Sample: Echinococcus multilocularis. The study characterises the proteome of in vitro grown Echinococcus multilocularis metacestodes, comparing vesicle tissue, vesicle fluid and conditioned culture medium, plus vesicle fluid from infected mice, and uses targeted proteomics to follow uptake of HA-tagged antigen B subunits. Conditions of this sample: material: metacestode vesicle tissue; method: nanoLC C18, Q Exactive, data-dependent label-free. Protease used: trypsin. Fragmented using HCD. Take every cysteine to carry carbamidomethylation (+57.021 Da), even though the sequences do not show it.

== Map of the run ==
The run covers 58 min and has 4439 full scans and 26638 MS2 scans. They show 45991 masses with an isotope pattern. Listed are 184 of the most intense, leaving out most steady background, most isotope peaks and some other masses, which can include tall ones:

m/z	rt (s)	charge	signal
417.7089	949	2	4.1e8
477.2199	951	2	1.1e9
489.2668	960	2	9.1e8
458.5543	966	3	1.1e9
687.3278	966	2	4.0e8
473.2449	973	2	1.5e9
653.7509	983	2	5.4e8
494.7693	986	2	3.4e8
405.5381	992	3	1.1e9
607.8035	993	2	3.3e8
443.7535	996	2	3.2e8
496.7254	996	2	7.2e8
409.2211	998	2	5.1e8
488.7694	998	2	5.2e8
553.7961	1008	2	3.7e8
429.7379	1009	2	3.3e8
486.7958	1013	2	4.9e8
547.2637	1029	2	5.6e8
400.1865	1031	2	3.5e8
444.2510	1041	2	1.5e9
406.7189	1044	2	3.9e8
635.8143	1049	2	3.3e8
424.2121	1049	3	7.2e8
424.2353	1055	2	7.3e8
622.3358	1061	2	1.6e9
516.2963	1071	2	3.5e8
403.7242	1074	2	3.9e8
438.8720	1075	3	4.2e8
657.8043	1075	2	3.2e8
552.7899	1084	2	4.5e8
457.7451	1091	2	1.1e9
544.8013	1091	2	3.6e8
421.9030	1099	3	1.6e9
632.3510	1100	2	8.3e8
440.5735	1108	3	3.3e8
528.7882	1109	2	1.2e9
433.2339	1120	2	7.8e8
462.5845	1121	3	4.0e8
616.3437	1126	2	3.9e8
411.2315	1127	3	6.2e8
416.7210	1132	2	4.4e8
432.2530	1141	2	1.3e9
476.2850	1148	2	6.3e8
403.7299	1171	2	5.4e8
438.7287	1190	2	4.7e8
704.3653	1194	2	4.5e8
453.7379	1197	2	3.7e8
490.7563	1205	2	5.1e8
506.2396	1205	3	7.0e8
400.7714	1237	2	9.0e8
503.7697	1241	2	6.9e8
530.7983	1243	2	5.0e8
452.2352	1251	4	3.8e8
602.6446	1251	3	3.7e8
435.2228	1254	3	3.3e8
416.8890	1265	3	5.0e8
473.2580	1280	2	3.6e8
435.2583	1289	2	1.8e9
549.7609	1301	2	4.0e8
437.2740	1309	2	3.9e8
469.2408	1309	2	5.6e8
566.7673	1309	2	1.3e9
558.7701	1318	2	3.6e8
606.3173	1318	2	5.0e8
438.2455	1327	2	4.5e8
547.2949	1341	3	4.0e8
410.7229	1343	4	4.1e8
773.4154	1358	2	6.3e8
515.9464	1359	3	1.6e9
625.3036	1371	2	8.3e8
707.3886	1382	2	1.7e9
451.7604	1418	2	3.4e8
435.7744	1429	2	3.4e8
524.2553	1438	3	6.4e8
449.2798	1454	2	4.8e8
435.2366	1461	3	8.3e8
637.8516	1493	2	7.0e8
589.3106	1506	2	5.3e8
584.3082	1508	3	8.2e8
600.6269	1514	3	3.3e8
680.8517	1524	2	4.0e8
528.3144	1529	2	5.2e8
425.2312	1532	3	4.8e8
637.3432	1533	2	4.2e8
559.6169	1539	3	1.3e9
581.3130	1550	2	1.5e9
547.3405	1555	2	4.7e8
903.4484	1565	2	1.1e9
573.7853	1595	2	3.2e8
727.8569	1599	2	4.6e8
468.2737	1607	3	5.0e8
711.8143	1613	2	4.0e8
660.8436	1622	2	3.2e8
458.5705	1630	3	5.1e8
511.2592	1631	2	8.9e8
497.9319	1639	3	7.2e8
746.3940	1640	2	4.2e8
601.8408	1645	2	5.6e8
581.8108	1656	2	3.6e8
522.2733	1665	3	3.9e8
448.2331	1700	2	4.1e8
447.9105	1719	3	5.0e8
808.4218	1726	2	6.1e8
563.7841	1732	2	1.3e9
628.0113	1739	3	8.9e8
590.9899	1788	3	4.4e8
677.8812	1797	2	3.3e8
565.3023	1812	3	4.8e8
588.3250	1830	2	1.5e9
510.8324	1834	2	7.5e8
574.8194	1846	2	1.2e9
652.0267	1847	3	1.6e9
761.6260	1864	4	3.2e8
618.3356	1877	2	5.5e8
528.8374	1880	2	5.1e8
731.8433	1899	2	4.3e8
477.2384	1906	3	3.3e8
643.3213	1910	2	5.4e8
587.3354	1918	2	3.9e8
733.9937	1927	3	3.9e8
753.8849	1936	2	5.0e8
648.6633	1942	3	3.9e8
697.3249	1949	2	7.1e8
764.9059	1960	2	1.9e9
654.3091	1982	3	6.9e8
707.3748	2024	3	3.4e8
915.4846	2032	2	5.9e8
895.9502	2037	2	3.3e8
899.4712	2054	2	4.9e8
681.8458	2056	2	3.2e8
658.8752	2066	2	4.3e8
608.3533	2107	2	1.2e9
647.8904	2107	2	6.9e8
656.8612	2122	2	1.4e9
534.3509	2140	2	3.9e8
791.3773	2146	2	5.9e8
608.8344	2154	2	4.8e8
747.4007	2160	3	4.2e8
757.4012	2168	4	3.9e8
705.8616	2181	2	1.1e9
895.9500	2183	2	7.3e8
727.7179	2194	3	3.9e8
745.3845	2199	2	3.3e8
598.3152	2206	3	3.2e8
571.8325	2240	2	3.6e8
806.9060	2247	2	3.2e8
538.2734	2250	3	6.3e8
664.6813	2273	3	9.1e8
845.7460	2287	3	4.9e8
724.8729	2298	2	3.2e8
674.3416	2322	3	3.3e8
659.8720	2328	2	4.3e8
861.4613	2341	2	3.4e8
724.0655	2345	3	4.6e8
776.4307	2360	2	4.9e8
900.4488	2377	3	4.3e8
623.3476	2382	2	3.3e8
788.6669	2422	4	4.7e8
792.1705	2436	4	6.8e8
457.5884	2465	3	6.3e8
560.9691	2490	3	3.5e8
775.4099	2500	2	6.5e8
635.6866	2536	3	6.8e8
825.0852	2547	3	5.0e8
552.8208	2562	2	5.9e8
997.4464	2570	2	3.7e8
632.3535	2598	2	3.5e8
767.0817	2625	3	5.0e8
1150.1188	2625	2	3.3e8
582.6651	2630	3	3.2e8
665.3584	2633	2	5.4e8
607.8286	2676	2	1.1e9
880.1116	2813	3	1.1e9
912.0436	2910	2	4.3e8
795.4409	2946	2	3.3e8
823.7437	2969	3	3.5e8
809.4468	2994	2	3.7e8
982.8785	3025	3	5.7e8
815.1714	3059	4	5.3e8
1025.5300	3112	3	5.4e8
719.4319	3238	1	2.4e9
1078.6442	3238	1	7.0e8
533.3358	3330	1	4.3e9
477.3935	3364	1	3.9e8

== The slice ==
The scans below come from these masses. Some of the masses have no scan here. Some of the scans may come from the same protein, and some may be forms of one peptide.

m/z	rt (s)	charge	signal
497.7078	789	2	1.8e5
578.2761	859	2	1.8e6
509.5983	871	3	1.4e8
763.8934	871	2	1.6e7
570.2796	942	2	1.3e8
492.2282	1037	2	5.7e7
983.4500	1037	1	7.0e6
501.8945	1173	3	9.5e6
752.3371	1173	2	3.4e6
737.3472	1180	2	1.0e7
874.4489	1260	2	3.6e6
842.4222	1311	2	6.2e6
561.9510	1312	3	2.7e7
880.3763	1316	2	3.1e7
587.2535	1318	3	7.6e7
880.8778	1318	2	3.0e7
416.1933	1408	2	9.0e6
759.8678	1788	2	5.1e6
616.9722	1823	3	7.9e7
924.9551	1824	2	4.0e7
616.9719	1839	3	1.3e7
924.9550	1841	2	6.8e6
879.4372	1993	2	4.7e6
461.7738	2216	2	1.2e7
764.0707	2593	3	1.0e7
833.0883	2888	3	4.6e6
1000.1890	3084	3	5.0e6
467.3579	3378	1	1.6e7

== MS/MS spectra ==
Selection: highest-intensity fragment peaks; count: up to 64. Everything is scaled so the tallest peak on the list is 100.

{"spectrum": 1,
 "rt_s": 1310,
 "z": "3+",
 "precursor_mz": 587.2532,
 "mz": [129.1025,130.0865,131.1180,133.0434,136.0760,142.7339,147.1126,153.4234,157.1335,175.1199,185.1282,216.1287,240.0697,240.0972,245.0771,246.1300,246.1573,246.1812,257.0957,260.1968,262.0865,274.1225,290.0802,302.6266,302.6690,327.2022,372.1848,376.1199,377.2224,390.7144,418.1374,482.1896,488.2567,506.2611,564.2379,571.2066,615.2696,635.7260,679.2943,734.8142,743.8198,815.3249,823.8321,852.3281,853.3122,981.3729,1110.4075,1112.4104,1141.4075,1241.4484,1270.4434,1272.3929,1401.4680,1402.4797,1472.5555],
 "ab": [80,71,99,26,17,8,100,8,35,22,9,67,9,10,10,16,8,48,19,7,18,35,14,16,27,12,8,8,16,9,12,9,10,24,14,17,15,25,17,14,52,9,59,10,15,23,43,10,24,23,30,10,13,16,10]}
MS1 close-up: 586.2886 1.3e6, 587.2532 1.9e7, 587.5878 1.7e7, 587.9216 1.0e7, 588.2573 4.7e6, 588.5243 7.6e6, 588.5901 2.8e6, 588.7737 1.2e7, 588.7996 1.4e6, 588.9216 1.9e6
Best match: LCEQCERYDEMVK 0.99
Peak identities: y1 147.11 | y2 246.18 | y3 377.22 | y4 506.26 | y9^2 615.27 | y10^2 679.29 | y11^2 743.82 | y12^2 823.83 | b2 274.12 | y1-H2O 129.10 | y1-NH3 130.09 | y4-H2O 488.26 | y11-H2O^2 734.81 | y12-NH3^2 815.32 | a2 246.13 | DEM internal 376.12 | CEQ internal 418.14 | ERYD internal 564.24 | immonium C(cam) 133.04 | immonium Y 136.08

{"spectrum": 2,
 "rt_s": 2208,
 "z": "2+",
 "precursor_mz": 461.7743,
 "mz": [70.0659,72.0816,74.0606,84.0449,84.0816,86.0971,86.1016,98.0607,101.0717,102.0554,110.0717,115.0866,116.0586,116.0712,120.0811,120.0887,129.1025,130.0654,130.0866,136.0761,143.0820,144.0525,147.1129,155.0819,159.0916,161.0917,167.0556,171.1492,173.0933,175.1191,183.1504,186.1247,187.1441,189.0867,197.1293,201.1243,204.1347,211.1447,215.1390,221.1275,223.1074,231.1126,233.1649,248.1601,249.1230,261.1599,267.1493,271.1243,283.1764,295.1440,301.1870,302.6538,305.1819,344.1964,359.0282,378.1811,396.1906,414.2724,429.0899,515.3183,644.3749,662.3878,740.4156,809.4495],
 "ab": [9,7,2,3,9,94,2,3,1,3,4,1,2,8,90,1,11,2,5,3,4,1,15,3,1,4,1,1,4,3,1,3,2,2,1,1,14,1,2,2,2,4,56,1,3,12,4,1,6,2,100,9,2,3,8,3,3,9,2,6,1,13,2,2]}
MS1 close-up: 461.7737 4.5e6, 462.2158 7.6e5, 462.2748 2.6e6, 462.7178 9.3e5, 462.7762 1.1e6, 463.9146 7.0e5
Best match: LFFTLPGK 0.99
Peak identities: y1 147.11 | y2 204.13 | y3 301.19 | y4 414.27 | y5 515.32 | y6 662.39 | y7 809.45 | b2 261.16 | y1-H2O 129.10 | y1-NH3 130.09 | y2-H2O 186.12 | y3-H2O 283.18 | y6-H2O 644.37 | a2 233.16 | PG internal 155.08 | LP-CO internal 183.15 | TL-CO internal 187.14 | TL-H2O internal 197.13 | LP internal 211.14 | TL internal 215.14 | FT-CO internal 221.13 | FT-H2O internal 231.11 | FT internal 249.12 | FF-CO internal 267.15 | FF internal 295.14 | FFT-H2O internal 378.18 | FFT internal 396.19 | immonium P 70.07 | immonium T 74.06 | immonium K-NH3 84.08 | immonium L/I 86.10 | immonium F 120.08

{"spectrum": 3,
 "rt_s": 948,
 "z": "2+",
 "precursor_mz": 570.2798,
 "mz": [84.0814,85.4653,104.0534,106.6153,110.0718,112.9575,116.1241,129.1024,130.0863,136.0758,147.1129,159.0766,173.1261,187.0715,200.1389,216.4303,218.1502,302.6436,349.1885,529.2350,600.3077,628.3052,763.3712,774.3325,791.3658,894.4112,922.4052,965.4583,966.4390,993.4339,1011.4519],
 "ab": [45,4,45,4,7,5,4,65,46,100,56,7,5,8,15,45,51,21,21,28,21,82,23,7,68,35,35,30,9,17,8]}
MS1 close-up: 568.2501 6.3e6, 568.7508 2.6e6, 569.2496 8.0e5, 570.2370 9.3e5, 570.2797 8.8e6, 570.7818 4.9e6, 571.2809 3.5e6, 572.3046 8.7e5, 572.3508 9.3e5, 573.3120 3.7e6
Best match: REENVYMAK 0.99
Peak identities: y1 147.11 | y2 218.15 | y3 349.19 | b4 529.24 | b5 628.31 | b6 791.37 | b7 922.41 | b8 993.43 | y1-H2O 129.10 | y1-NH3 130.09 | y2-H2O 200.14 | y8-NH3 966.44 | b6-NH3 774.33 | a5 600.31 | a6 763.37 | a7 894.41 | immonium K-NH3 84.08 | immonium M 104.05 | immonium Y 136.08

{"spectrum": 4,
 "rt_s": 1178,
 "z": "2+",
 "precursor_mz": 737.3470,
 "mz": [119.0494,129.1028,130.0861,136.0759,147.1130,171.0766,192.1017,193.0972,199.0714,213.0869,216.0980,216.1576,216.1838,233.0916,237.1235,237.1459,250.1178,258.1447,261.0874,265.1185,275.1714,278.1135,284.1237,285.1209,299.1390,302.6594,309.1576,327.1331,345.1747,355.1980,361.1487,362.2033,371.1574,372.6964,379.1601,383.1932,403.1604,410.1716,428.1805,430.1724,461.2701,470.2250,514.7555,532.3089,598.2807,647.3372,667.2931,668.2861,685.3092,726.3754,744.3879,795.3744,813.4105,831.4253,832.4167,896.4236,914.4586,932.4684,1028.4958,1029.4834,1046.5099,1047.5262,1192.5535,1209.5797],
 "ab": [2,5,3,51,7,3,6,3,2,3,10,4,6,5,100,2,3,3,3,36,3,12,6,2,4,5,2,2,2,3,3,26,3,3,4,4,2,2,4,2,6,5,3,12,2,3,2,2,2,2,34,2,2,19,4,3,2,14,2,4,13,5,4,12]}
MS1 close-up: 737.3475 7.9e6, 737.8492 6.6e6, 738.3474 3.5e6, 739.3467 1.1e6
Best match: TYYNTSPDAVSQK 0.99
Peak identities: y1 147.11 | y2 275.17 | y3 362.20 | y4 461.27 | y5 532.31 | y6 647.34 | y7 744.39 | y7^2 372.70 | y8 831.43 | y9 932.47 | y10 1046.51 | y11 1209.58 | b2 265.12 | b3 428.18 | y1-H2O 129.10 | y1-NH3 130.09 | y2-NH3 258.14 | y3-NH3 345.17 | y7-H2O 726.38 | y8-H2O 813.41 | y9-H2O 914.46 | y10-H2O 1028.50 | y10-NH3 1029.48 | y10-H2O^2 514.76 | y11-NH3 1192.55 | b3-H2O 410.17 | a2 237.12 | PD internal 213.09 | NT internal 216.10 | YN-CO internal 250.12 | YN internal 278.11 | PDA internal 284.12 | YY-CO internal 299.14 | YY internal 327.13 | YNT-H2O internal 361.15 | SPDA internal 371.16 | YNT internal 379.16 | PDAV internal 383.19 | PDAVS internal 470.23 | PDAVSQ internal 598.28 | immonium Y 136.08

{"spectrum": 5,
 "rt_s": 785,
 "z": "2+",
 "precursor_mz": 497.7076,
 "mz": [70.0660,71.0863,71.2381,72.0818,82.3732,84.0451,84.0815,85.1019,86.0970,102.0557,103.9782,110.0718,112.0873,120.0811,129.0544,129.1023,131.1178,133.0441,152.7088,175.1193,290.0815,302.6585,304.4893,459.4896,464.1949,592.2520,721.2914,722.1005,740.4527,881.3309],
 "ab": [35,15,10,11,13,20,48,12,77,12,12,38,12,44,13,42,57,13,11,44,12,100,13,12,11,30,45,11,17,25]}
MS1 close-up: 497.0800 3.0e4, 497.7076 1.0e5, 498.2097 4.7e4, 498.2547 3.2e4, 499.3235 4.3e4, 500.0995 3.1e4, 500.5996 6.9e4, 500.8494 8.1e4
Best match: LCEQCER 0.99
Peak identities: y1 175.12 | y3 464.19 | y4 592.25 | y5 721.29 | y6 881.33 | immonium E-H2O 84.05 | immonium L/I 86.10 | immonium E 102.06 | immonium R-NH3 112.09 | immonium C(cam) 133.04

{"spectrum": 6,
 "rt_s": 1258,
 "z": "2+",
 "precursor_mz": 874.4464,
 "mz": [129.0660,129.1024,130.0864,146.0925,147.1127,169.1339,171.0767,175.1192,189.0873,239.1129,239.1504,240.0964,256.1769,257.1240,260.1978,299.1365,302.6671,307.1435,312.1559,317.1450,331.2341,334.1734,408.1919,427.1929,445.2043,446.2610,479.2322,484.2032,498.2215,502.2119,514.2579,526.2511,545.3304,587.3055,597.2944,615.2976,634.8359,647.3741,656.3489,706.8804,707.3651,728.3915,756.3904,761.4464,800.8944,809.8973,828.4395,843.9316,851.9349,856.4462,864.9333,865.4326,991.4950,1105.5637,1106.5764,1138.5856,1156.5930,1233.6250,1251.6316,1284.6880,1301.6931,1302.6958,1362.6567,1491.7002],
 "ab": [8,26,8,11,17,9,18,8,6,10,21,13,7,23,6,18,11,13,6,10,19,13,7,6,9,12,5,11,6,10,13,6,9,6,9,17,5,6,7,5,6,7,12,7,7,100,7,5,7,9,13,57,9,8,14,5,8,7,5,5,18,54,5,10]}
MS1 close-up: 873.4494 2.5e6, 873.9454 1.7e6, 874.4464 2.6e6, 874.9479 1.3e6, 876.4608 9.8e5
Best match: VREEIERELNATCK with an M+1 precursor 0.99
Peak identities: y1 147.11 | y2 307.14 | y3 408.19 | y4 479.23 | y8 991.50 | y10 1233.63 | y11 1362.66 | y12 1491.70 | b2 256.18 | b4 514.26 | b6 756.39 | b10^2 634.84 | b13^2 800.89 | y1-H2O 129.10 | y1-NH3 130.09 | b2-NH3 239.15 | b10-NH3 1251.63 | a6 728.39 | precursor-H2O^2 864.93 | precursor-NH3^2 865.43

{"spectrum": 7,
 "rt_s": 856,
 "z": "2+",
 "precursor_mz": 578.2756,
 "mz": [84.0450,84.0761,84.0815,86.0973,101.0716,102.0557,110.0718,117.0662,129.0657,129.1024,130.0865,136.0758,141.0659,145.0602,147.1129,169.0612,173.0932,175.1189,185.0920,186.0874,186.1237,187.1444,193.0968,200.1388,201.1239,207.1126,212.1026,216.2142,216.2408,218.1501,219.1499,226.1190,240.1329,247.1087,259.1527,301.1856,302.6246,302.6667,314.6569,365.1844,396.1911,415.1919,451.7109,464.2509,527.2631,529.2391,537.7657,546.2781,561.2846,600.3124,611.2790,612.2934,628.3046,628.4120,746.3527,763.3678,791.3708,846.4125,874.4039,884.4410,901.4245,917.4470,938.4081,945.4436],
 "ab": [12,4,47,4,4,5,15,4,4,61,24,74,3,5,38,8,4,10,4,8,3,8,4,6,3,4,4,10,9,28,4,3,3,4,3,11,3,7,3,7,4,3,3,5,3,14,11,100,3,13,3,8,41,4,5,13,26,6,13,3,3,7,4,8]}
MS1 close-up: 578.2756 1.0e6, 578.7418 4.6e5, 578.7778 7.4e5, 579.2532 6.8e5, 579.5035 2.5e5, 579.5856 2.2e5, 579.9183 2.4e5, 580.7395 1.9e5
Against scan 3, this peptide measures about 15.99 Da heavier. The peaks in common include that scan's b4, b5, b6, y1 and y2. Shifted by that mass: that scan's b7 to 938.41, y3 to 365.18.
Best match: REENVYM[+15.9949]AK 0.99
Peak identities: y1 147.11 | y2 218.15 | y3 365.18 | b3 415.19 | b4 529.24 | b5 628.30 | b5^2 314.66 | b6 791.37 | b6^2 396.19 | b7 938.41 | y1-H2O 129.10 | y1-NH3 130.09 | y2-H2O 200.14 | y2-NH3 201.12 | y3-CH4SO 301.19 | y4-CH4SO 464.25 | b5-NH3 611.28 | b7-CH4SO 874.40 | b8-CH4SO 945.44 | a5 600.31 | precursor-CH4SO^2 546.28 | immonium E-H2O 84.05 | immonium K-NH3 84.08 | immonium E 102.06 | immonium Y 136.08

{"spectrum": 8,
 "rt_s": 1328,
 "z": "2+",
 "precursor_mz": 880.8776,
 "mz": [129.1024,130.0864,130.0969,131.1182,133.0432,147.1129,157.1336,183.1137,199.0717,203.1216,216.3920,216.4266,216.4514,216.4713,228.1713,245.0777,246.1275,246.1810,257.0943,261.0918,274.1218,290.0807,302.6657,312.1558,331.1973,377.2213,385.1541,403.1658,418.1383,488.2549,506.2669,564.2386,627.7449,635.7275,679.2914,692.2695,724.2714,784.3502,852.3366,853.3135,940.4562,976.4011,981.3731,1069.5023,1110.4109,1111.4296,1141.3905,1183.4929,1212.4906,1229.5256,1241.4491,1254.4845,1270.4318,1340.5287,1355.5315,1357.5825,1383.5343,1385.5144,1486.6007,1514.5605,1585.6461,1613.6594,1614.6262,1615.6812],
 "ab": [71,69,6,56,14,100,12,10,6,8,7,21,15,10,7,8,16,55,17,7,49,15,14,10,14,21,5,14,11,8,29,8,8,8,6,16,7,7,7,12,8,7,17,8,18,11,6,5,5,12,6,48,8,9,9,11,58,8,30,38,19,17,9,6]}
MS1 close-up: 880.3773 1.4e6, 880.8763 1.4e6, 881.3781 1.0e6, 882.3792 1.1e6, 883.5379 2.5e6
Best match: LCEQCERYDEMVK with an M+1 precursor 0.99
Peak identities: y1 147.11 | y2 246.18 | y3 377.22 | y4 506.27 | y6 784.35 | y7 940.46 | y8 1069.50 | y9 1229.53 | y10 1357.58 | y10^2 679.29 | y11 1486.60 | b2 274.12 | b3 403.17 | b7 976.40 | b9 1254.48 | b9^2 627.74 | b10 1383.53 | b10^2 692.27 | b11 1514.56 | b12 1613.66 | y1-H2O 129.10 | y1-NH3 130.09 | y2-H2O 228.17 | y4-H2O 488.25 | y9-NH3 1212.49 | b3-H2O 385.15 | a2 246.13 | a10 1355.53 | a12 1585.65 | DE internal 245.08 | EM internal 261.09 | CE internal 290.08 | CEQ internal 418.14 | ERYD internal 564.24 | immonium C(cam) 133.04

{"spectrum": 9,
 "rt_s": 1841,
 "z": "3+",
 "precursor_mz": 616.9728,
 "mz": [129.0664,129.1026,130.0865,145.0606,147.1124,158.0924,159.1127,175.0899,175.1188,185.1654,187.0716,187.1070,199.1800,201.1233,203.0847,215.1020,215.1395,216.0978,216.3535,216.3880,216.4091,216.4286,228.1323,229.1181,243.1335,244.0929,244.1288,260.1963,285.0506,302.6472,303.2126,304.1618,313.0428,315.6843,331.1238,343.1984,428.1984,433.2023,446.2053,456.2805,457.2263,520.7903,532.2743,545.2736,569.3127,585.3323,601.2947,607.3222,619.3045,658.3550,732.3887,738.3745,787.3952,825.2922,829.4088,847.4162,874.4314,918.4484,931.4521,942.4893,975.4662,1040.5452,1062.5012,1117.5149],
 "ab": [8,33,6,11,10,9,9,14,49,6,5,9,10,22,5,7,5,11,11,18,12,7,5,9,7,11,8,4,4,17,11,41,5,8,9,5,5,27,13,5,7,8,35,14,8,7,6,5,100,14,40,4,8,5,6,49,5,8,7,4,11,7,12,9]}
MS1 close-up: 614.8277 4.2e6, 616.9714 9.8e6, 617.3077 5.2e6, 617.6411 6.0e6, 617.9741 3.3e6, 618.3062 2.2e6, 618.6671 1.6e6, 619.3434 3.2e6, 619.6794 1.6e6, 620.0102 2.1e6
Best match: AMKDVLESGADLSVEER 0.99
Peak identities: y1 175.12 | y2 304.16 | y3 433.20 | y4 532.27 | y5 619.30 | y6 732.39 | y7 847.42 | y8 918.45 | y9 975.47 | y10 1062.50 | b2 203.08 | b4 446.21 | b5 545.27 | b6 658.36 | b7 787.40 | b8 874.43 | b9 931.45 | b11 1117.51 | y1-NH3 158.09 | y5-H2O 601.29 | y7-H2O 829.41 | b4-H2O 428.20 | b9-H2O^2 457.23 | a2 175.09 | GA internal 129.07 | SG internal 145.06 | SV-CO internal 159.11 | AD internal 187.07 | SV internal 187.11 | LS internal 201.12 | DV internal 215.10 | LE-CO internal 215.14 | SGA internal 216.10 | DL internal 229.12 | LE internal 243.13 | GAD internal 244.09 | KD internal 244.13 | SGAD internal 331.12 | KDV internal 343.20 | KDVL internal 456.28

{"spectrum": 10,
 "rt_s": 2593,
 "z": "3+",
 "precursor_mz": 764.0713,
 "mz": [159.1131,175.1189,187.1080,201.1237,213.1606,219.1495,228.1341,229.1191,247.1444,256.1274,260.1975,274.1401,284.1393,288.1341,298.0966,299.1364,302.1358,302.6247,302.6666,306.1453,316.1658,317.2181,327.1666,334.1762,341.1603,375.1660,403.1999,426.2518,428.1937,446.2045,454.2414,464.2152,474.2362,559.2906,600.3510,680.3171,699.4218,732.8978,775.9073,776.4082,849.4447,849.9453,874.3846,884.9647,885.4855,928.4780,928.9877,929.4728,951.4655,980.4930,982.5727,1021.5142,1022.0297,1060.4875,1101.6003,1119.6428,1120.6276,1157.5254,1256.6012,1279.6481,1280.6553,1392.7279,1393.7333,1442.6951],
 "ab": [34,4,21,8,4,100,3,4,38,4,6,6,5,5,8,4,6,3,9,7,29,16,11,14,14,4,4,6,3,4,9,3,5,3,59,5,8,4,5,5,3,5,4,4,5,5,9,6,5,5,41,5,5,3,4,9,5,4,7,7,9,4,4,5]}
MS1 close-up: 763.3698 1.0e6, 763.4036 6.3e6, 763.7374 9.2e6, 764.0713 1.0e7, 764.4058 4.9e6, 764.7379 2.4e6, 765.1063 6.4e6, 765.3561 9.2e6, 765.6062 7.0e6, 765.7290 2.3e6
Best match: unknown

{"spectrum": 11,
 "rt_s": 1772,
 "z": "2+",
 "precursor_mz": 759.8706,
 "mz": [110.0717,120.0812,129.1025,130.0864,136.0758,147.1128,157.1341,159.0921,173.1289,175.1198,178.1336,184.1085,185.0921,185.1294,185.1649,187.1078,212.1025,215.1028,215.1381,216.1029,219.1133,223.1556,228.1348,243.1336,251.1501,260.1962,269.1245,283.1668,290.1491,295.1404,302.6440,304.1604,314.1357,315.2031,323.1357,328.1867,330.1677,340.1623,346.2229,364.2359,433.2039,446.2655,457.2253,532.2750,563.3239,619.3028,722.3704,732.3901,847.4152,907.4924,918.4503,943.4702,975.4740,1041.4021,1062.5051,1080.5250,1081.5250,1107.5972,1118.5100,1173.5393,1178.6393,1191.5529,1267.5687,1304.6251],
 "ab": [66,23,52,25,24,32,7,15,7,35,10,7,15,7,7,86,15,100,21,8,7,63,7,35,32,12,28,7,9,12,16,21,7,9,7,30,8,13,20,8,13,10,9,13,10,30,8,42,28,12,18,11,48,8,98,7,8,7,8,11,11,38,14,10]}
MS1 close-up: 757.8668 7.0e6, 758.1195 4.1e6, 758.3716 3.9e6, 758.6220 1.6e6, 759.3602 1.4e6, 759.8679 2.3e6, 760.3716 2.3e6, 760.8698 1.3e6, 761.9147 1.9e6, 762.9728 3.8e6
Against scan 9, the neutral mass is about 330.17 Da lighter. The peaks in common include that scan's y3, y4, y5, y6, y7, y8, y9 and y10. Shifted by that mass: that scan's b5 to 215.10 (b2 here), b6 to 328.19 (b3 here), b7 to 457.23 (b4 here).
Best match: DVLESGADLSVEER 0.99
Peak identities: y1 175.12 | y2 304.16 | y3 433.20 | y4 532.28 | y5 619.30 | y6 732.39 | y7 847.42 | y8 918.45 | y9 975.47 | y10 1062.51 | y11 1191.55 | y12 1304.63 | b2 215.10 | b3 328.19 | b4 457.23 | y11-H2O 1173.54 | a2 187.11 | LE-CO internal 215.14 | LE internal 243.13 | LES internal 330.17

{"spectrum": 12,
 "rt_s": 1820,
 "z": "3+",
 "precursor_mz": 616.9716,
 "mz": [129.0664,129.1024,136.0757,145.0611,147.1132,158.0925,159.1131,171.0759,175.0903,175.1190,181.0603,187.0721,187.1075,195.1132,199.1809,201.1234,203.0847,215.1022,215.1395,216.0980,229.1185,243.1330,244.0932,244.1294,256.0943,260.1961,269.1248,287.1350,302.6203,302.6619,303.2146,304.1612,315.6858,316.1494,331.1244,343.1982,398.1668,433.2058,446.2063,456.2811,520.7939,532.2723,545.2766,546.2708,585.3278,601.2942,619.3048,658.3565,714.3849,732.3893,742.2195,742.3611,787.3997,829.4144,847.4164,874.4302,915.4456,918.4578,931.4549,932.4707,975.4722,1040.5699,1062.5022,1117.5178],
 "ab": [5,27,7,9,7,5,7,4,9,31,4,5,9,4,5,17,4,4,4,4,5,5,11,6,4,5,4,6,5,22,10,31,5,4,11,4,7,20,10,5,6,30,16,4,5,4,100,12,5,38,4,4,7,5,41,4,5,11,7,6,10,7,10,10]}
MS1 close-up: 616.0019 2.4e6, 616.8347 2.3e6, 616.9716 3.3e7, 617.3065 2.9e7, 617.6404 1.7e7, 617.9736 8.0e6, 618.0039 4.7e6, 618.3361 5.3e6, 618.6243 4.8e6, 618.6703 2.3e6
Same precursor as scan 9 and at about the same time. The peaks in common include that scan's y3, y4, y5, y6, y7, y8, y9 and y10.
Best match: AMKDVLESGADLSVEER 0.99
Peak identities: y1 175.12 | y2 304.16 | y3 433.21 | y4 532.27 | y5 619.30 | y6 732.39 | y7 847.42 | y8 918.46 | y9 975.47 | y10 1062.50 | b2 203.08 | b4 446.21 | b5 545.28 | b6 658.36 | b7 787.40 | b8 874.43 | b9 931.45 | b11 1117.52 | y1-NH3 158.09 | y2-NH3 287.14 | y5-H2O 601.29 | y6-H2O 714.38 | a2 175.09 | GA internal 129.07 | SG internal 145.06 | SV-CO internal 159.11 | AD internal 187.07 | SV internal 187.11 | LS internal 201.12 | DV internal 215.10 | LE-CO internal 215.14 | SGA internal 216.10 | DL internal 229.12 | LE internal 243.13 | GAD internal 244.09 | KD internal 244.13 | DLS internal 316.15 | SGAD internal 331.12 | KDV internal 343.20 | KDVL internal 456.28

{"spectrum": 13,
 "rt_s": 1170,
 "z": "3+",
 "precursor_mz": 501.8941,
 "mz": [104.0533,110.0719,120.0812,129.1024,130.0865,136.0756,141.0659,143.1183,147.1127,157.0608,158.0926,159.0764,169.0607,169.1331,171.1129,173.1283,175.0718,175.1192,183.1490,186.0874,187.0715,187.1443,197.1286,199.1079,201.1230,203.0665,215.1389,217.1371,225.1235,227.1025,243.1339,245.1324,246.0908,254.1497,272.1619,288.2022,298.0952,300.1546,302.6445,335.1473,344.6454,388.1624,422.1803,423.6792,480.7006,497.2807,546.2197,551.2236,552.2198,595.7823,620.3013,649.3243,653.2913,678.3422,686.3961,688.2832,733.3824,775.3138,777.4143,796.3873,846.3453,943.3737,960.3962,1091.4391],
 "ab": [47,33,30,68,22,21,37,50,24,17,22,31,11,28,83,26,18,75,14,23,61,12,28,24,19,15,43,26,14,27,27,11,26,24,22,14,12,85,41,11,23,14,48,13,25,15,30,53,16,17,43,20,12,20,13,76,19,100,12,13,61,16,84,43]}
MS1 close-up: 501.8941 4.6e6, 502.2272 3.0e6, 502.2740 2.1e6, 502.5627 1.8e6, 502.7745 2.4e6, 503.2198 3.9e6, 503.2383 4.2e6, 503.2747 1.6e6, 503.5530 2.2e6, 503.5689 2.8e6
Best match: LGELMNASHESCR 0.99
Peak identities: y1 175.12 | y2 335.15 | y3 422.18 | y4 551.22 | y5 688.28 | y5^2 344.65 | y6 775.31 | y6^2 388.16 | y7 846.35 | y7^2 423.68 | y8 960.40 | y8^2 480.70 | y9 1091.44 | y9^2 546.22 | b2 171.11 | b3 300.15 | y1-NH3 158.09 | y8-NH3 943.37 | a2 143.12 | a3 272.16 | AS-H2O internal 141.07 | AS internal 159.08 | GE-H2O internal 169.06 | NA internal 186.09 | GE internal 187.07 | EL-CO internal 215.14 | LM-CO internal 217.14 | EL-H2O internal 225.12 | EL internal 243.13 | LM internal 245.13 | MN internal 246.09 | immonium M 104.05 | immonium H 110.07

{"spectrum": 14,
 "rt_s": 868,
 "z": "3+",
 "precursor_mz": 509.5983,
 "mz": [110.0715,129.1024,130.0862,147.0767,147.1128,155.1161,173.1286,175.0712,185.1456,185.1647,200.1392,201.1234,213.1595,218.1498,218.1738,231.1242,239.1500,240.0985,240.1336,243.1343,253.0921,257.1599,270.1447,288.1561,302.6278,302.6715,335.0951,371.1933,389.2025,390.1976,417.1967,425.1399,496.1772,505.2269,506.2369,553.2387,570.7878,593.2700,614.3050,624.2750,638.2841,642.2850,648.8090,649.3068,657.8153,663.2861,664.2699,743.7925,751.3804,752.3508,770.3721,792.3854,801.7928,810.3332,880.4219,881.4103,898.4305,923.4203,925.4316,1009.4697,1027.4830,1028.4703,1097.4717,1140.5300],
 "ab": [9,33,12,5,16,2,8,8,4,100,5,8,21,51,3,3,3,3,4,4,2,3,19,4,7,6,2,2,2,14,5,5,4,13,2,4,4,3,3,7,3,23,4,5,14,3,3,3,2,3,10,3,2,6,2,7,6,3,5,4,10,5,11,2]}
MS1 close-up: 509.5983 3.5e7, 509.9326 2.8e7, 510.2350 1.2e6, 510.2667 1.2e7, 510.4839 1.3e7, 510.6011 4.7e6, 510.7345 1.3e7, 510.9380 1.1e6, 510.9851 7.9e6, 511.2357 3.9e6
Best match: VISSIEQKHDGDAK 0.99
Peak identities: y1 147.11 | y2 218.15 | y4 390.20 | y5 505.23 | y6 642.29 | y7 770.37 | y8 898.43 | y9 1027.48 | y10^2 570.79 | y11^2 614.31 | y12^2 657.82 | b2 213.16 | y1-H2O 129.10 | y1-NH3 130.09 | y2-H2O 200.14 | y2-NH3 201.12 | y6-H2O 624.28 | y8-H2O 880.42 | y8-NH3 881.41 | y9-H2O 1009.47 | y12-H2O^2 648.81 | y12-NH3^2 649.31 | a2 185.16 | SS-CO internal 147.08 | SS internal 175.07 | IE internal 243.13 | HD internal 253.09 | QK internal 257.16 | ISS-H2O internal 270.14 | ISS internal 288.16 | IEQ internal 371.19 | SSIE internal 417.20 | HDGD internal 425.14 | immonium H 110.07

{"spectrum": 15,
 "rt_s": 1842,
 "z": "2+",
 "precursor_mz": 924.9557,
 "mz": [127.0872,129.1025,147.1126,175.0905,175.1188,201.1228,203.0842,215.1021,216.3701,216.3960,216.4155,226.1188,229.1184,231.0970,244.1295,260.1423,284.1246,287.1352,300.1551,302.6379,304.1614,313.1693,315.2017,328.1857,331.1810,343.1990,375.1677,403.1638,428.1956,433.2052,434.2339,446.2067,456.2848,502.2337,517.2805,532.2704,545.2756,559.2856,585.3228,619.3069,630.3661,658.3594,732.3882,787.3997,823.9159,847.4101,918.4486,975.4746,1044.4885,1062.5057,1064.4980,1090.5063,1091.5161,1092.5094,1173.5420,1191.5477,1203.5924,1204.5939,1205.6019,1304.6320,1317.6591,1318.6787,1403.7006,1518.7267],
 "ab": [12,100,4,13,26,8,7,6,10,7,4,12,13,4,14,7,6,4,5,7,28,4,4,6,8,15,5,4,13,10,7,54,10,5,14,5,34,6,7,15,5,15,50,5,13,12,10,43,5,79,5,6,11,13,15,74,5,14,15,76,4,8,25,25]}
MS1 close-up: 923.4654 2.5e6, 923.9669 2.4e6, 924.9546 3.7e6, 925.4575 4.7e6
The same neutral mass as scan 9, in a different charge state and at about the same time. Shared peaks include that scan's y3, y4, y5, y6, y7, y8, y9 and y10.
Best match: AMKDVLESGADLSVEER 0.99
Peak identities: y1 175.12 | y2 304.16 | y3 433.21 | y4 532.27 | y5 619.31 | y6 732.39 | y7 847.41 | y8 918.45 | y9 975.47 | y10 1062.51 | y11 1191.55 | y12 1304.63 | y13 1403.70 | y14 1518.73 | y15^2 823.92 | b2 203.08 | b3 331.18 | b4 446.21 | b5 545.28 | b6 658.36 | b7 787.40 | y2-NH3 287.14 | y10-H2O 1044.49 | y11-H2O 1173.54 | b3-H2O 313.17 | b4-H2O 428.20 | a2 175.09 | a5 517.28 | a6 630.37 | LS internal 201.12 | DV internal 215.10 | DL internal 229.12 | KD internal 244.13 | MK internal 260.14 | ADL internal 300.16 | DVL internal 328.19 | KDV internal 343.20 | MKD internal 375.17 | KDVL internal 456.28

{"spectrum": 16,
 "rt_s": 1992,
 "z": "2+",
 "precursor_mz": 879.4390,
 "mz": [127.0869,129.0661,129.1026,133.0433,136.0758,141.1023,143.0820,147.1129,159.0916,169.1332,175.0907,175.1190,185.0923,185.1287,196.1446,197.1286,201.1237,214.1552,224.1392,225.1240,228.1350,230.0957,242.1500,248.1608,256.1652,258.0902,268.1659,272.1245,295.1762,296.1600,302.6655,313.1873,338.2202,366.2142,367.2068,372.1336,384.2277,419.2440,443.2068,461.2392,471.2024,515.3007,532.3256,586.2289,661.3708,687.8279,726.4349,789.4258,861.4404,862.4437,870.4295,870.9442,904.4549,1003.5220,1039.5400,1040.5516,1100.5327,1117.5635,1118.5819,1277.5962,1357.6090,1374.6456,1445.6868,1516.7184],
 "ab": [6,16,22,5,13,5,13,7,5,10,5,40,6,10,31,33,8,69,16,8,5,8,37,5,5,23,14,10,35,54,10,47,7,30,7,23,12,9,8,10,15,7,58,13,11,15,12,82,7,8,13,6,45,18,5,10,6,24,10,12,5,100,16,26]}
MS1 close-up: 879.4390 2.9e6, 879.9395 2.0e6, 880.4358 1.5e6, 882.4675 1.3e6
Best match: QIAAPCNVDGAEPFLR 0.99
Peak identities: y1 175.12 | y4 532.33 | y5 661.37 | y7 789.43 | y8 904.45 | y9 1003.52 | y10 1117.56 | y11 1277.60 | y12 1374.65 | y12^2 687.83 | y13 1445.69 | y14 1516.72 | b2 242.15 | b3 313.19 | b4 384.23 | y4-NH3 515.30 | y10-NH3 1100.53 | b2-H2O 224.14 | b2-NH3 225.12 | b3-H2O 295.18 | b3-NH3 296.16 | b4-H2O 366.21 | a2 214.16 | precursor-H2O^2 870.43 | GA internal 129.07 | AA internal 143.08 | IA internal 185.13 | PC-CO internal 230.10 | IAA internal 256.17 | PC internal 258.09 | VDG internal 272.12 | PCN internal 372.13 | PCNV internal 471.20 | PCNVD internal 586.23 | immonium C(cam) 133.04

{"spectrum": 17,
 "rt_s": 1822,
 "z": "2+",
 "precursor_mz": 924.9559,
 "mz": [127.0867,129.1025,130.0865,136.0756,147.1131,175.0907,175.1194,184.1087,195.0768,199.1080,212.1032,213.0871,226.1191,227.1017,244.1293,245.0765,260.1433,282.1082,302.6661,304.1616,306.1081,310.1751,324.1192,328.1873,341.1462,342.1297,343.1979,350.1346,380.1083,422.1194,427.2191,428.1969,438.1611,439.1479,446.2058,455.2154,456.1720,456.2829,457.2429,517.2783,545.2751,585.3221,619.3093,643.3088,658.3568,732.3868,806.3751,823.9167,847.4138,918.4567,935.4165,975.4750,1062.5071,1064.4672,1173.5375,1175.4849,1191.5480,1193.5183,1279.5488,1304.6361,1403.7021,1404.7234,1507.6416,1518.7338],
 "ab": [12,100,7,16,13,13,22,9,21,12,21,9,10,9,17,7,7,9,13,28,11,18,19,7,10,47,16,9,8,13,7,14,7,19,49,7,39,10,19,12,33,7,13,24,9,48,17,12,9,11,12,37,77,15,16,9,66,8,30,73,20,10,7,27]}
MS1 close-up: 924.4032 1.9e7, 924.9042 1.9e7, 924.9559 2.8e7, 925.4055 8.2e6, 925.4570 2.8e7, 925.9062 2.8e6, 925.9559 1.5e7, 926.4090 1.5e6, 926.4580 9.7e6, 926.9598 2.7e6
The same precursor as scan 15 and at about the same time. The peaks in common include scan 15's y8, y9, y10, y11, y12, y13, y14 and y15^2.
Best match: AMKDVLESGADLSVEER 0.99
Peak identities: y1 175.12 | y2 304.16 | y5 619.31 | y6 732.39 | y7 847.41 | y8 918.46 | y9 975.48 | y10 1062.51 | y11 1191.55 | y12 1304.64 | y13 1403.70 | y14 1518.73 | y15^2 823.92 | b4 446.21 | b5 545.28 | b6 658.36 | y11-H2O 1173.54 | b4-H2O 428.20 | a2 175.09 | a5 517.28 | KD internal 244.13 | MK internal 260.14 | DVL internal 328.19 | KDV internal 343.20 | KDVL internal 456.28

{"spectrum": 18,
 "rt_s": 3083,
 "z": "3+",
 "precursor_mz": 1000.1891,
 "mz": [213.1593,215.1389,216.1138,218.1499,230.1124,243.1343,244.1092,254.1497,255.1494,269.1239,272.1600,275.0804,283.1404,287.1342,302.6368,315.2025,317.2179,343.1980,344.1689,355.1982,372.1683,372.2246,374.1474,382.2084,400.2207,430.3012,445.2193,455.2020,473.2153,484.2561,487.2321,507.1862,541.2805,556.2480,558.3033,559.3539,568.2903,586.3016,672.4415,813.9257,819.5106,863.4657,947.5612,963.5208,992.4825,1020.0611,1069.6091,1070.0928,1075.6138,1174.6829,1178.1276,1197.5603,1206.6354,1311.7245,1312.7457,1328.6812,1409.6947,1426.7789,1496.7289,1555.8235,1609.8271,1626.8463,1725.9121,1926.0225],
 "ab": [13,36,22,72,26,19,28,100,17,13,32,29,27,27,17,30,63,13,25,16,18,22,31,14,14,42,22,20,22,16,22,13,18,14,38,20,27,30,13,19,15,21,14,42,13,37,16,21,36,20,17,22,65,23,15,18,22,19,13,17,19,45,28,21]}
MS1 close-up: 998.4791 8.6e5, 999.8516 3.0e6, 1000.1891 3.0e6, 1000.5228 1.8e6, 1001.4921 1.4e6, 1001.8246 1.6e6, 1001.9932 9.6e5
Best match: LTGAGWGGCVISLVAEDHVQQFLEIVAK with an M+1 precursor 0.99
Peak identities: y2 218.15 | y3 317.22 | y4 430.30 | y5 559.35 | y6 672.44 | y7 819.51 | y8 947.56 | y9 1075.61 | y10 1174.68 | y11 1311.72 | y12 1426.78 | y13 1555.82 | y14 1626.85 | y14^2 813.93 | y15 1725.91 | y15^2 863.47 | y17 1926.02 | y17^2 963.52 | y18^2 1020.06 | y19^2 1069.61 | y21^2 1178.13 | y22^2 1206.64 | b2 215.14 | b3 272.16 | b4 343.20 | b5 400.22 | b6 586.30 | y14-NH3 1609.83 | b3-H2O 254.15 | b5-H2O 382.21 | b6-H2O 568.29 | a4 315.20 | a5 372.22 | a6 558.30 | VI internal 213.16 | GW-CO internal 216.11 | TGA internal 230.11 | LE internal 243.13 | GW internal 244.11 | GGC internal 275.08 | TGAG internal 287.13 | GAGW internal 372.17 | GGCV internal 374.15

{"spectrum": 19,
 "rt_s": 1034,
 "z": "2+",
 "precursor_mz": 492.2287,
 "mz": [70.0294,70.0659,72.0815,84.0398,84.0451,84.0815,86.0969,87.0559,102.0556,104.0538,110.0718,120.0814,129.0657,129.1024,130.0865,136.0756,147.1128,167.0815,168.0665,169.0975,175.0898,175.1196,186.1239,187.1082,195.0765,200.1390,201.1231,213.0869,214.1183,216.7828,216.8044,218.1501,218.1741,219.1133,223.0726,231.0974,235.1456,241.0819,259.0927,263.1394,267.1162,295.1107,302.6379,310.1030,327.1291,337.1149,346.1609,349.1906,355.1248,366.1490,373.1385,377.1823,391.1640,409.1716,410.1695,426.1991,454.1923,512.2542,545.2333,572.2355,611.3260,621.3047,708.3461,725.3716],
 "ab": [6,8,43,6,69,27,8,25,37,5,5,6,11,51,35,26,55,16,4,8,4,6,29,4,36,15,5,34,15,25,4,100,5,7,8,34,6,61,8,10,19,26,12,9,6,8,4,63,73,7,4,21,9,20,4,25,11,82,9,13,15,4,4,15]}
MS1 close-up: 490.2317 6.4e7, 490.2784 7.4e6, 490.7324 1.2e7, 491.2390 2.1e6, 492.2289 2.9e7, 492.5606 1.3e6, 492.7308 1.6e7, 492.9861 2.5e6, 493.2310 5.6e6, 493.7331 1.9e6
Against scan 3, the neutral mass is about 156.10 Da lighter. Shared peaks include scan 3's y1, y2 and y3. Moved by the same mass: scan 3's b4 to 373.14 (b3 here).
Best match: EENVYMAK 0.99
Peak identities: y1 147.11 | y2 218.15 | y3 349.19 | y4 512.25 | y5 611.33 | y6 725.37 | b2 259.09 | b3 373.14 | y1-H2O 129.10 | y1-NH3 130.09 | y2-H2O 200.14 | y2-NH3 201.12 | y6-NH3 708.35 | b2-H2O 241.08 | b3-H2O 355.12 | b4-H2O 454.19 | a1 102.06 | a2 231.10 | NV-CO internal 186.12 | NV internal 214.12 | VY-CO internal 235.15 | VY internal 263.14 | YM-CO internal 267.12 | YM internal 295.11 | YMA internal 366.15 | NVY internal 377.18 | immonium V 72.08 | immonium E-H2O 84.05 | immonium K-NH3 84.08 | immonium N 87.06 | immonium M 104.05 | immonium Y 136.08

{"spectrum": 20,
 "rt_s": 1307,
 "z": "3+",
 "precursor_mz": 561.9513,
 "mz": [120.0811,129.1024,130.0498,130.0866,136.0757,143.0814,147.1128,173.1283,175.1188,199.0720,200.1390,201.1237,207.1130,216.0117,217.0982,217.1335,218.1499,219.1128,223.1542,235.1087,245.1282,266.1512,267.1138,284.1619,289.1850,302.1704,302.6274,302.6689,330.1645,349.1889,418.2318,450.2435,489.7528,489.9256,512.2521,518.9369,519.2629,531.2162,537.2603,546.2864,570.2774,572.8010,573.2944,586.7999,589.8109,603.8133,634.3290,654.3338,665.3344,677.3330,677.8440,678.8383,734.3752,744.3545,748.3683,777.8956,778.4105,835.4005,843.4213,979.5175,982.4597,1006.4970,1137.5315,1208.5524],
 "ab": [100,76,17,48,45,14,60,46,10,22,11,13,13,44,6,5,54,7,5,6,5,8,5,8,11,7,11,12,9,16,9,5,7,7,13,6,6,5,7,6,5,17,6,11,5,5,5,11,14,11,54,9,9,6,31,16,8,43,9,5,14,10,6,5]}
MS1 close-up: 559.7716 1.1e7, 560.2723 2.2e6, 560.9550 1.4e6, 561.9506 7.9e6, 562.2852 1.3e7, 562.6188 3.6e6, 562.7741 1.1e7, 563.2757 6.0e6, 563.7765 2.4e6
Relative to scan 3, the neutral mass is about 544.29 Da heavier. Shared peaks include that scan's y1, y2 and y3.
Best match: [+42.0106]-SSLSKREENVYMAK 0.99
Peak identities: y1 147.11 | y2 218.15 | y3 349.19 | y4 512.25 | y9^2 570.28 | y10^2 634.33 | y11^2 677.84 | y12^2 734.38 | y12^3 489.93 | y13^2 777.90 | y13^3 518.94 | b1 130.05 | b3 330.16 | b9^2 537.26 | b10^2 586.80 | y1-H2O 129.10 | y1-NH3 130.09 | y2-H2O 200.14 | y2-NH3 201.12 | b2-H2O 199.07 | a3 302.17 | immonium Y 136.08
Probably mixed in: AAFSACVEAAK (2+), giving b2 143.08 | y3 289.19 | y4 418.23 | y7 748.37 | y8 835.40 | y9 982.46

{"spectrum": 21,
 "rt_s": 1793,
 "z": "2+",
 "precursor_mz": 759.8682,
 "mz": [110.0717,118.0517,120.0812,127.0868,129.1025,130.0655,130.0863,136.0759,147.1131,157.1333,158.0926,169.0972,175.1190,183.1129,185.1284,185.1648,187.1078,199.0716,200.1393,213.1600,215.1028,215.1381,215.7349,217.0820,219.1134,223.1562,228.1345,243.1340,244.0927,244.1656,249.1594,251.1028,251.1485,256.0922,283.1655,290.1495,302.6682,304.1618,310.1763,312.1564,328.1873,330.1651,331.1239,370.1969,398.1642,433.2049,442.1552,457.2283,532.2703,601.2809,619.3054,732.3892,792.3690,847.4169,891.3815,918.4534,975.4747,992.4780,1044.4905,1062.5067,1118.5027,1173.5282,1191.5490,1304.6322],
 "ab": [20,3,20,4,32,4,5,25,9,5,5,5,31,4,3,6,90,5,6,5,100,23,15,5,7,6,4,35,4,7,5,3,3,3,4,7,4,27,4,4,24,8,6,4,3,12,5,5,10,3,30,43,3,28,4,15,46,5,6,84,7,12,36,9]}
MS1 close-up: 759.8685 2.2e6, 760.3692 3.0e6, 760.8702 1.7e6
The same precursor as scan 11 and at about the same time. Shared peaks include that scan's y5, y6, y7, y8, y9, y10, y11 and y12.
Best match: DVLESGADLSVEER 0.99
Peak identities: y1 175.12 | y2 304.16 | y3 433.20 | y4 532.27 | y5 619.31 | y6 732.39 | y7 847.42 | y8 918.45 | y9 975.47 | y10 1062.51 | y11 1191.55 | y12 1304.63 | b2 215.10 | b3 328.19 | b4 457.23 | b6 601.28 | y1-NH3 158.09 | y10-H2O 1044.49 | y11-H2O 1173.53 | b3-H2O 310.18 | a2 187.11 | VL-CO internal 185.16 | ES-H2O internal 199.07 | VL internal 213.16 | LE-CO internal 215.14 | ES internal 217.08 | LE internal 243.13 | GAD internal 244.09 | LES-H2O internal 312.16 | LES internal 330.17 | SGAD internal 331.12

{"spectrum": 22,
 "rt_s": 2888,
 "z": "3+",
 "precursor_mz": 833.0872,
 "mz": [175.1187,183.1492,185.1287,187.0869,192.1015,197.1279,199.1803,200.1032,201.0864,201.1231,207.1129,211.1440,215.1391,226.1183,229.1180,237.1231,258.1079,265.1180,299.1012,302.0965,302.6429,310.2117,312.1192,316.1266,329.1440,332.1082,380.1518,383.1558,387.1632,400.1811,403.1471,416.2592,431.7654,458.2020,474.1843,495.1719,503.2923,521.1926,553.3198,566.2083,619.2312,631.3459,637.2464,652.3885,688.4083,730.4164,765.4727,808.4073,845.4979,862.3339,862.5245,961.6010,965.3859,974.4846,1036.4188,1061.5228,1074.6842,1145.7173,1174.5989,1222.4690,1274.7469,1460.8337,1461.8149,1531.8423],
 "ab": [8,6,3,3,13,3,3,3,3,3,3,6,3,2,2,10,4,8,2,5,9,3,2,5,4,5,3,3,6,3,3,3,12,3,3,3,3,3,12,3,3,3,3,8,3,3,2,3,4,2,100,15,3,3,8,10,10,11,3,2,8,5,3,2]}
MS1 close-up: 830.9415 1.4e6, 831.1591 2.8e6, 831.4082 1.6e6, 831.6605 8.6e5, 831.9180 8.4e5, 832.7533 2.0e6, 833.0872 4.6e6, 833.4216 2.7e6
Best match: YTDDAAQEAAWEALVPLVHQLR with an M+1 precursor 0.99
Peak identities: y1 175.12 | y3 416.26 | y4 553.32 | y5 652.39 | y6 765.47 | y7 862.52 | y7^2 431.77 | y8 961.60 | y9 1074.68 | y10 1145.72 | y11 1274.75 | y12 1460.83 | b2 265.12 | b4 495.17 | b5 566.21 | b6 637.25 | b9 965.39 | b10 1036.42 | y7-NH3 845.50 | b6-H2O 619.23 | a2 237.12 | PL-CO internal 183.15 | AL internal 185.13 | VP internal 197.13 | AQ internal 200.10 | EA internal 201.09 | PL internal 211.14 | QE internal 258.11 | DDA internal 302.10 | LVP internal 310.21 | WE internal 316.13 | AQE internal 329.14 | TDD internal 332.11 | AWE internal 387.16 | AAQE internal 400.18 | TDDA internal 403.15 | EAAW internal 458.20 | PLVHQL internal 688.41

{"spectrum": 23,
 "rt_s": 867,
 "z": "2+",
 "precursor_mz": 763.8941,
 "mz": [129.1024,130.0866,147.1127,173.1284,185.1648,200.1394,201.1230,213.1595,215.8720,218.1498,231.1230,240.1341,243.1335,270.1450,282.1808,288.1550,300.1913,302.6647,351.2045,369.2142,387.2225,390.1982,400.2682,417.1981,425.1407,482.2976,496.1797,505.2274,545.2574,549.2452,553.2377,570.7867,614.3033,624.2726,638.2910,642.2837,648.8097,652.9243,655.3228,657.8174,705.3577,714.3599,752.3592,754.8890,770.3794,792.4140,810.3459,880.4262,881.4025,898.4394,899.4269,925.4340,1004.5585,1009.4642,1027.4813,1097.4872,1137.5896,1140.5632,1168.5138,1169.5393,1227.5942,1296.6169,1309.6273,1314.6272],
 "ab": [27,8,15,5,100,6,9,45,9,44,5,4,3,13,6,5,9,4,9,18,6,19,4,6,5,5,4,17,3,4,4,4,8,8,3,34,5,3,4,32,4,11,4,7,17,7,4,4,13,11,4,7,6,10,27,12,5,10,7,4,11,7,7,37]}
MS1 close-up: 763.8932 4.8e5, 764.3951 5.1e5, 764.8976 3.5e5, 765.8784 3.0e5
Same neutral mass as scan 14, in a different charge state and at about the same time. The peaks in common include scan 14's y5, y6, y7, y8, y9, y10^2, y11^2 and y12^2.
Best match: VISSIEQKHDGDAK 0.99
Peak identities: y1 147.11 | y2 218.15 | y4 390.20 | y5 505.23 | y6 642.28 | y7 770.38 | y8 898.44 | y9 1027.48 | y10 1140.56 | y10^2 570.79 | y11 1227.59 | y11^2 614.30 | y12 1314.63 | y12^2 657.82 | y13^2 714.36 | b2 213.16 | b3 300.19 | b4 387.22 | b10 1137.59 | b12 1309.63 | b12^2 655.32 | y1-H2O 129.10 | y1-NH3 130.09 | y2-H2O 200.14 | y2-NH3 201.12 | y6-H2O 624.27 | y8-H2O 880.43 | y8-NH3 881.40 | y9-H2O 1009.46 | y12-H2O 1296.62 | y12-H2O^2 648.81 | y13-H2O^2 705.36 | b3-H2O 282.18 | b4-H2O 369.21 | b5-H2O 482.30 | b9-H2O 1004.56 | a2 185.16 | precursor-H2O^2 754.89 | IE internal 243.13 | ISS-H2O internal 270.15 | ISS internal 288.16 | SSIE internal 417.20 | HDGD internal 425.14

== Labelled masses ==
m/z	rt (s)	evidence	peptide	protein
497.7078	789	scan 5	LCEQCER	14-3-3 protein (A0A068Y0R4)
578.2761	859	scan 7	REENVYM[+15.9949]AK	14-3-3 protein (A0A068Y0R4)
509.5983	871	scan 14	VISSIEQKHDGDAK	14-3-3 protein (A0A068Y0R4)
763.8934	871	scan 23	VISSIEQKHDGDAK	14-3-3 protein (A0A068Y0R4)
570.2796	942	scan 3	REENVYMAK	14-3-3 protein (A0A068Y0R4)
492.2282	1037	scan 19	EENVYMAK	14-3-3 protein (A0A068Y0R4)
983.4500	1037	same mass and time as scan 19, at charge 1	EENVYMAK	14-3-3 protein (A0A068Y0R4)
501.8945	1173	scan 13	LGELMNASHESCR	N acetylgalactosamine kinase (A0A068YA71)
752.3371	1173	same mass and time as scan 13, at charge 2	LGELMNASHESCR	N acetylgalactosamine kinase (A0A068YA71)
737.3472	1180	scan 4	TYYNTSPDAVSQK	N acetylgalactosamine kinase (A0A068YA71)
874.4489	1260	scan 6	VREEIERELNATCK with an M+1 precursor	14-3-3 protein (A0A068Y0R4)
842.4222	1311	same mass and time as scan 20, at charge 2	[+42.0106]-SSLSKREENVYMAK	14-3-3 protein (A0A068Y0R4)
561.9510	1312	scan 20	[+42.0106]-SSLSKREENVYMAK	14-3-3 protein (A0A068Y0R4)
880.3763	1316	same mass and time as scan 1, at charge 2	LCEQCERYDEMVK	14-3-3 protein (A0A068Y0R4)
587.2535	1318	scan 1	LCEQCERYDEMVK	14-3-3 protein (A0A068Y0R4)
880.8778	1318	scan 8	LCEQCERYDEMVK with an M+1 precursor	14-3-3 protein (A0A068Y0R4)
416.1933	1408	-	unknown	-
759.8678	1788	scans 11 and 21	DVLESGADLSVEER	14-3-3 protein (A0A068Y0R4)
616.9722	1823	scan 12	AMKDVLESGADLSVEER	14-3-3 protein (A0A068Y0R4)
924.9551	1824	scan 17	AMKDVLESGADLSVEER	14-3-3 protein (A0A068Y0R4)
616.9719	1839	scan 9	AMKDVLESGADLSVEER	14-3-3 protein (A0A068Y0R4)
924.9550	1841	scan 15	AMKDVLESGADLSVEER	14-3-3 protein (A0A068Y0R4)
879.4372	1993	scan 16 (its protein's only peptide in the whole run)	QIAAPCNVDGAEPFLR	Protein FAM49B (A0A068Y603) (rests on one peptide)
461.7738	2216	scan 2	LFFTLPGK	N acetylgalactosamine kinase (A0A068YA71)
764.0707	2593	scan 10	unknown	-
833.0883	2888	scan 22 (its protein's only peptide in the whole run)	YTDDAAQEAAWEALVPLVHQLR with an M+1 precursor	Protein FAM49B (A0A068Y603) (rests on one peptide)
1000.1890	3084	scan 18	LTGAGWGGCVISLVAEDHVQQFLEIVAK with an M+1 precursor	N acetylgalactosamine kinase (A0A068YA71)
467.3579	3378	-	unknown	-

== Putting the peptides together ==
- Scans 1, 3, 5, 6, 7, 8, 9, 11, 12, 14, 15, 17, 19, 20, 21 and 23: 9 peptides of 14-3-3 protein (EmuJ_001192500, A0A068Y0R4). These scans cover residues 2-45, 65-78 and 85-98 of its 249 residues.
- Scans 2, 4, 13 and 18: 4 peptides of N acetylgalactosamine kinase (A0A068YA71). These scans cover residues 362-374 and 401-449 of its 458 residues.
- Scans 16 and 22: 2 peptides of Protein FAM49B (EmuJ_000486100, A0A068Y603). These scans cover residues 72-93 and 177-192 of its 415 residues.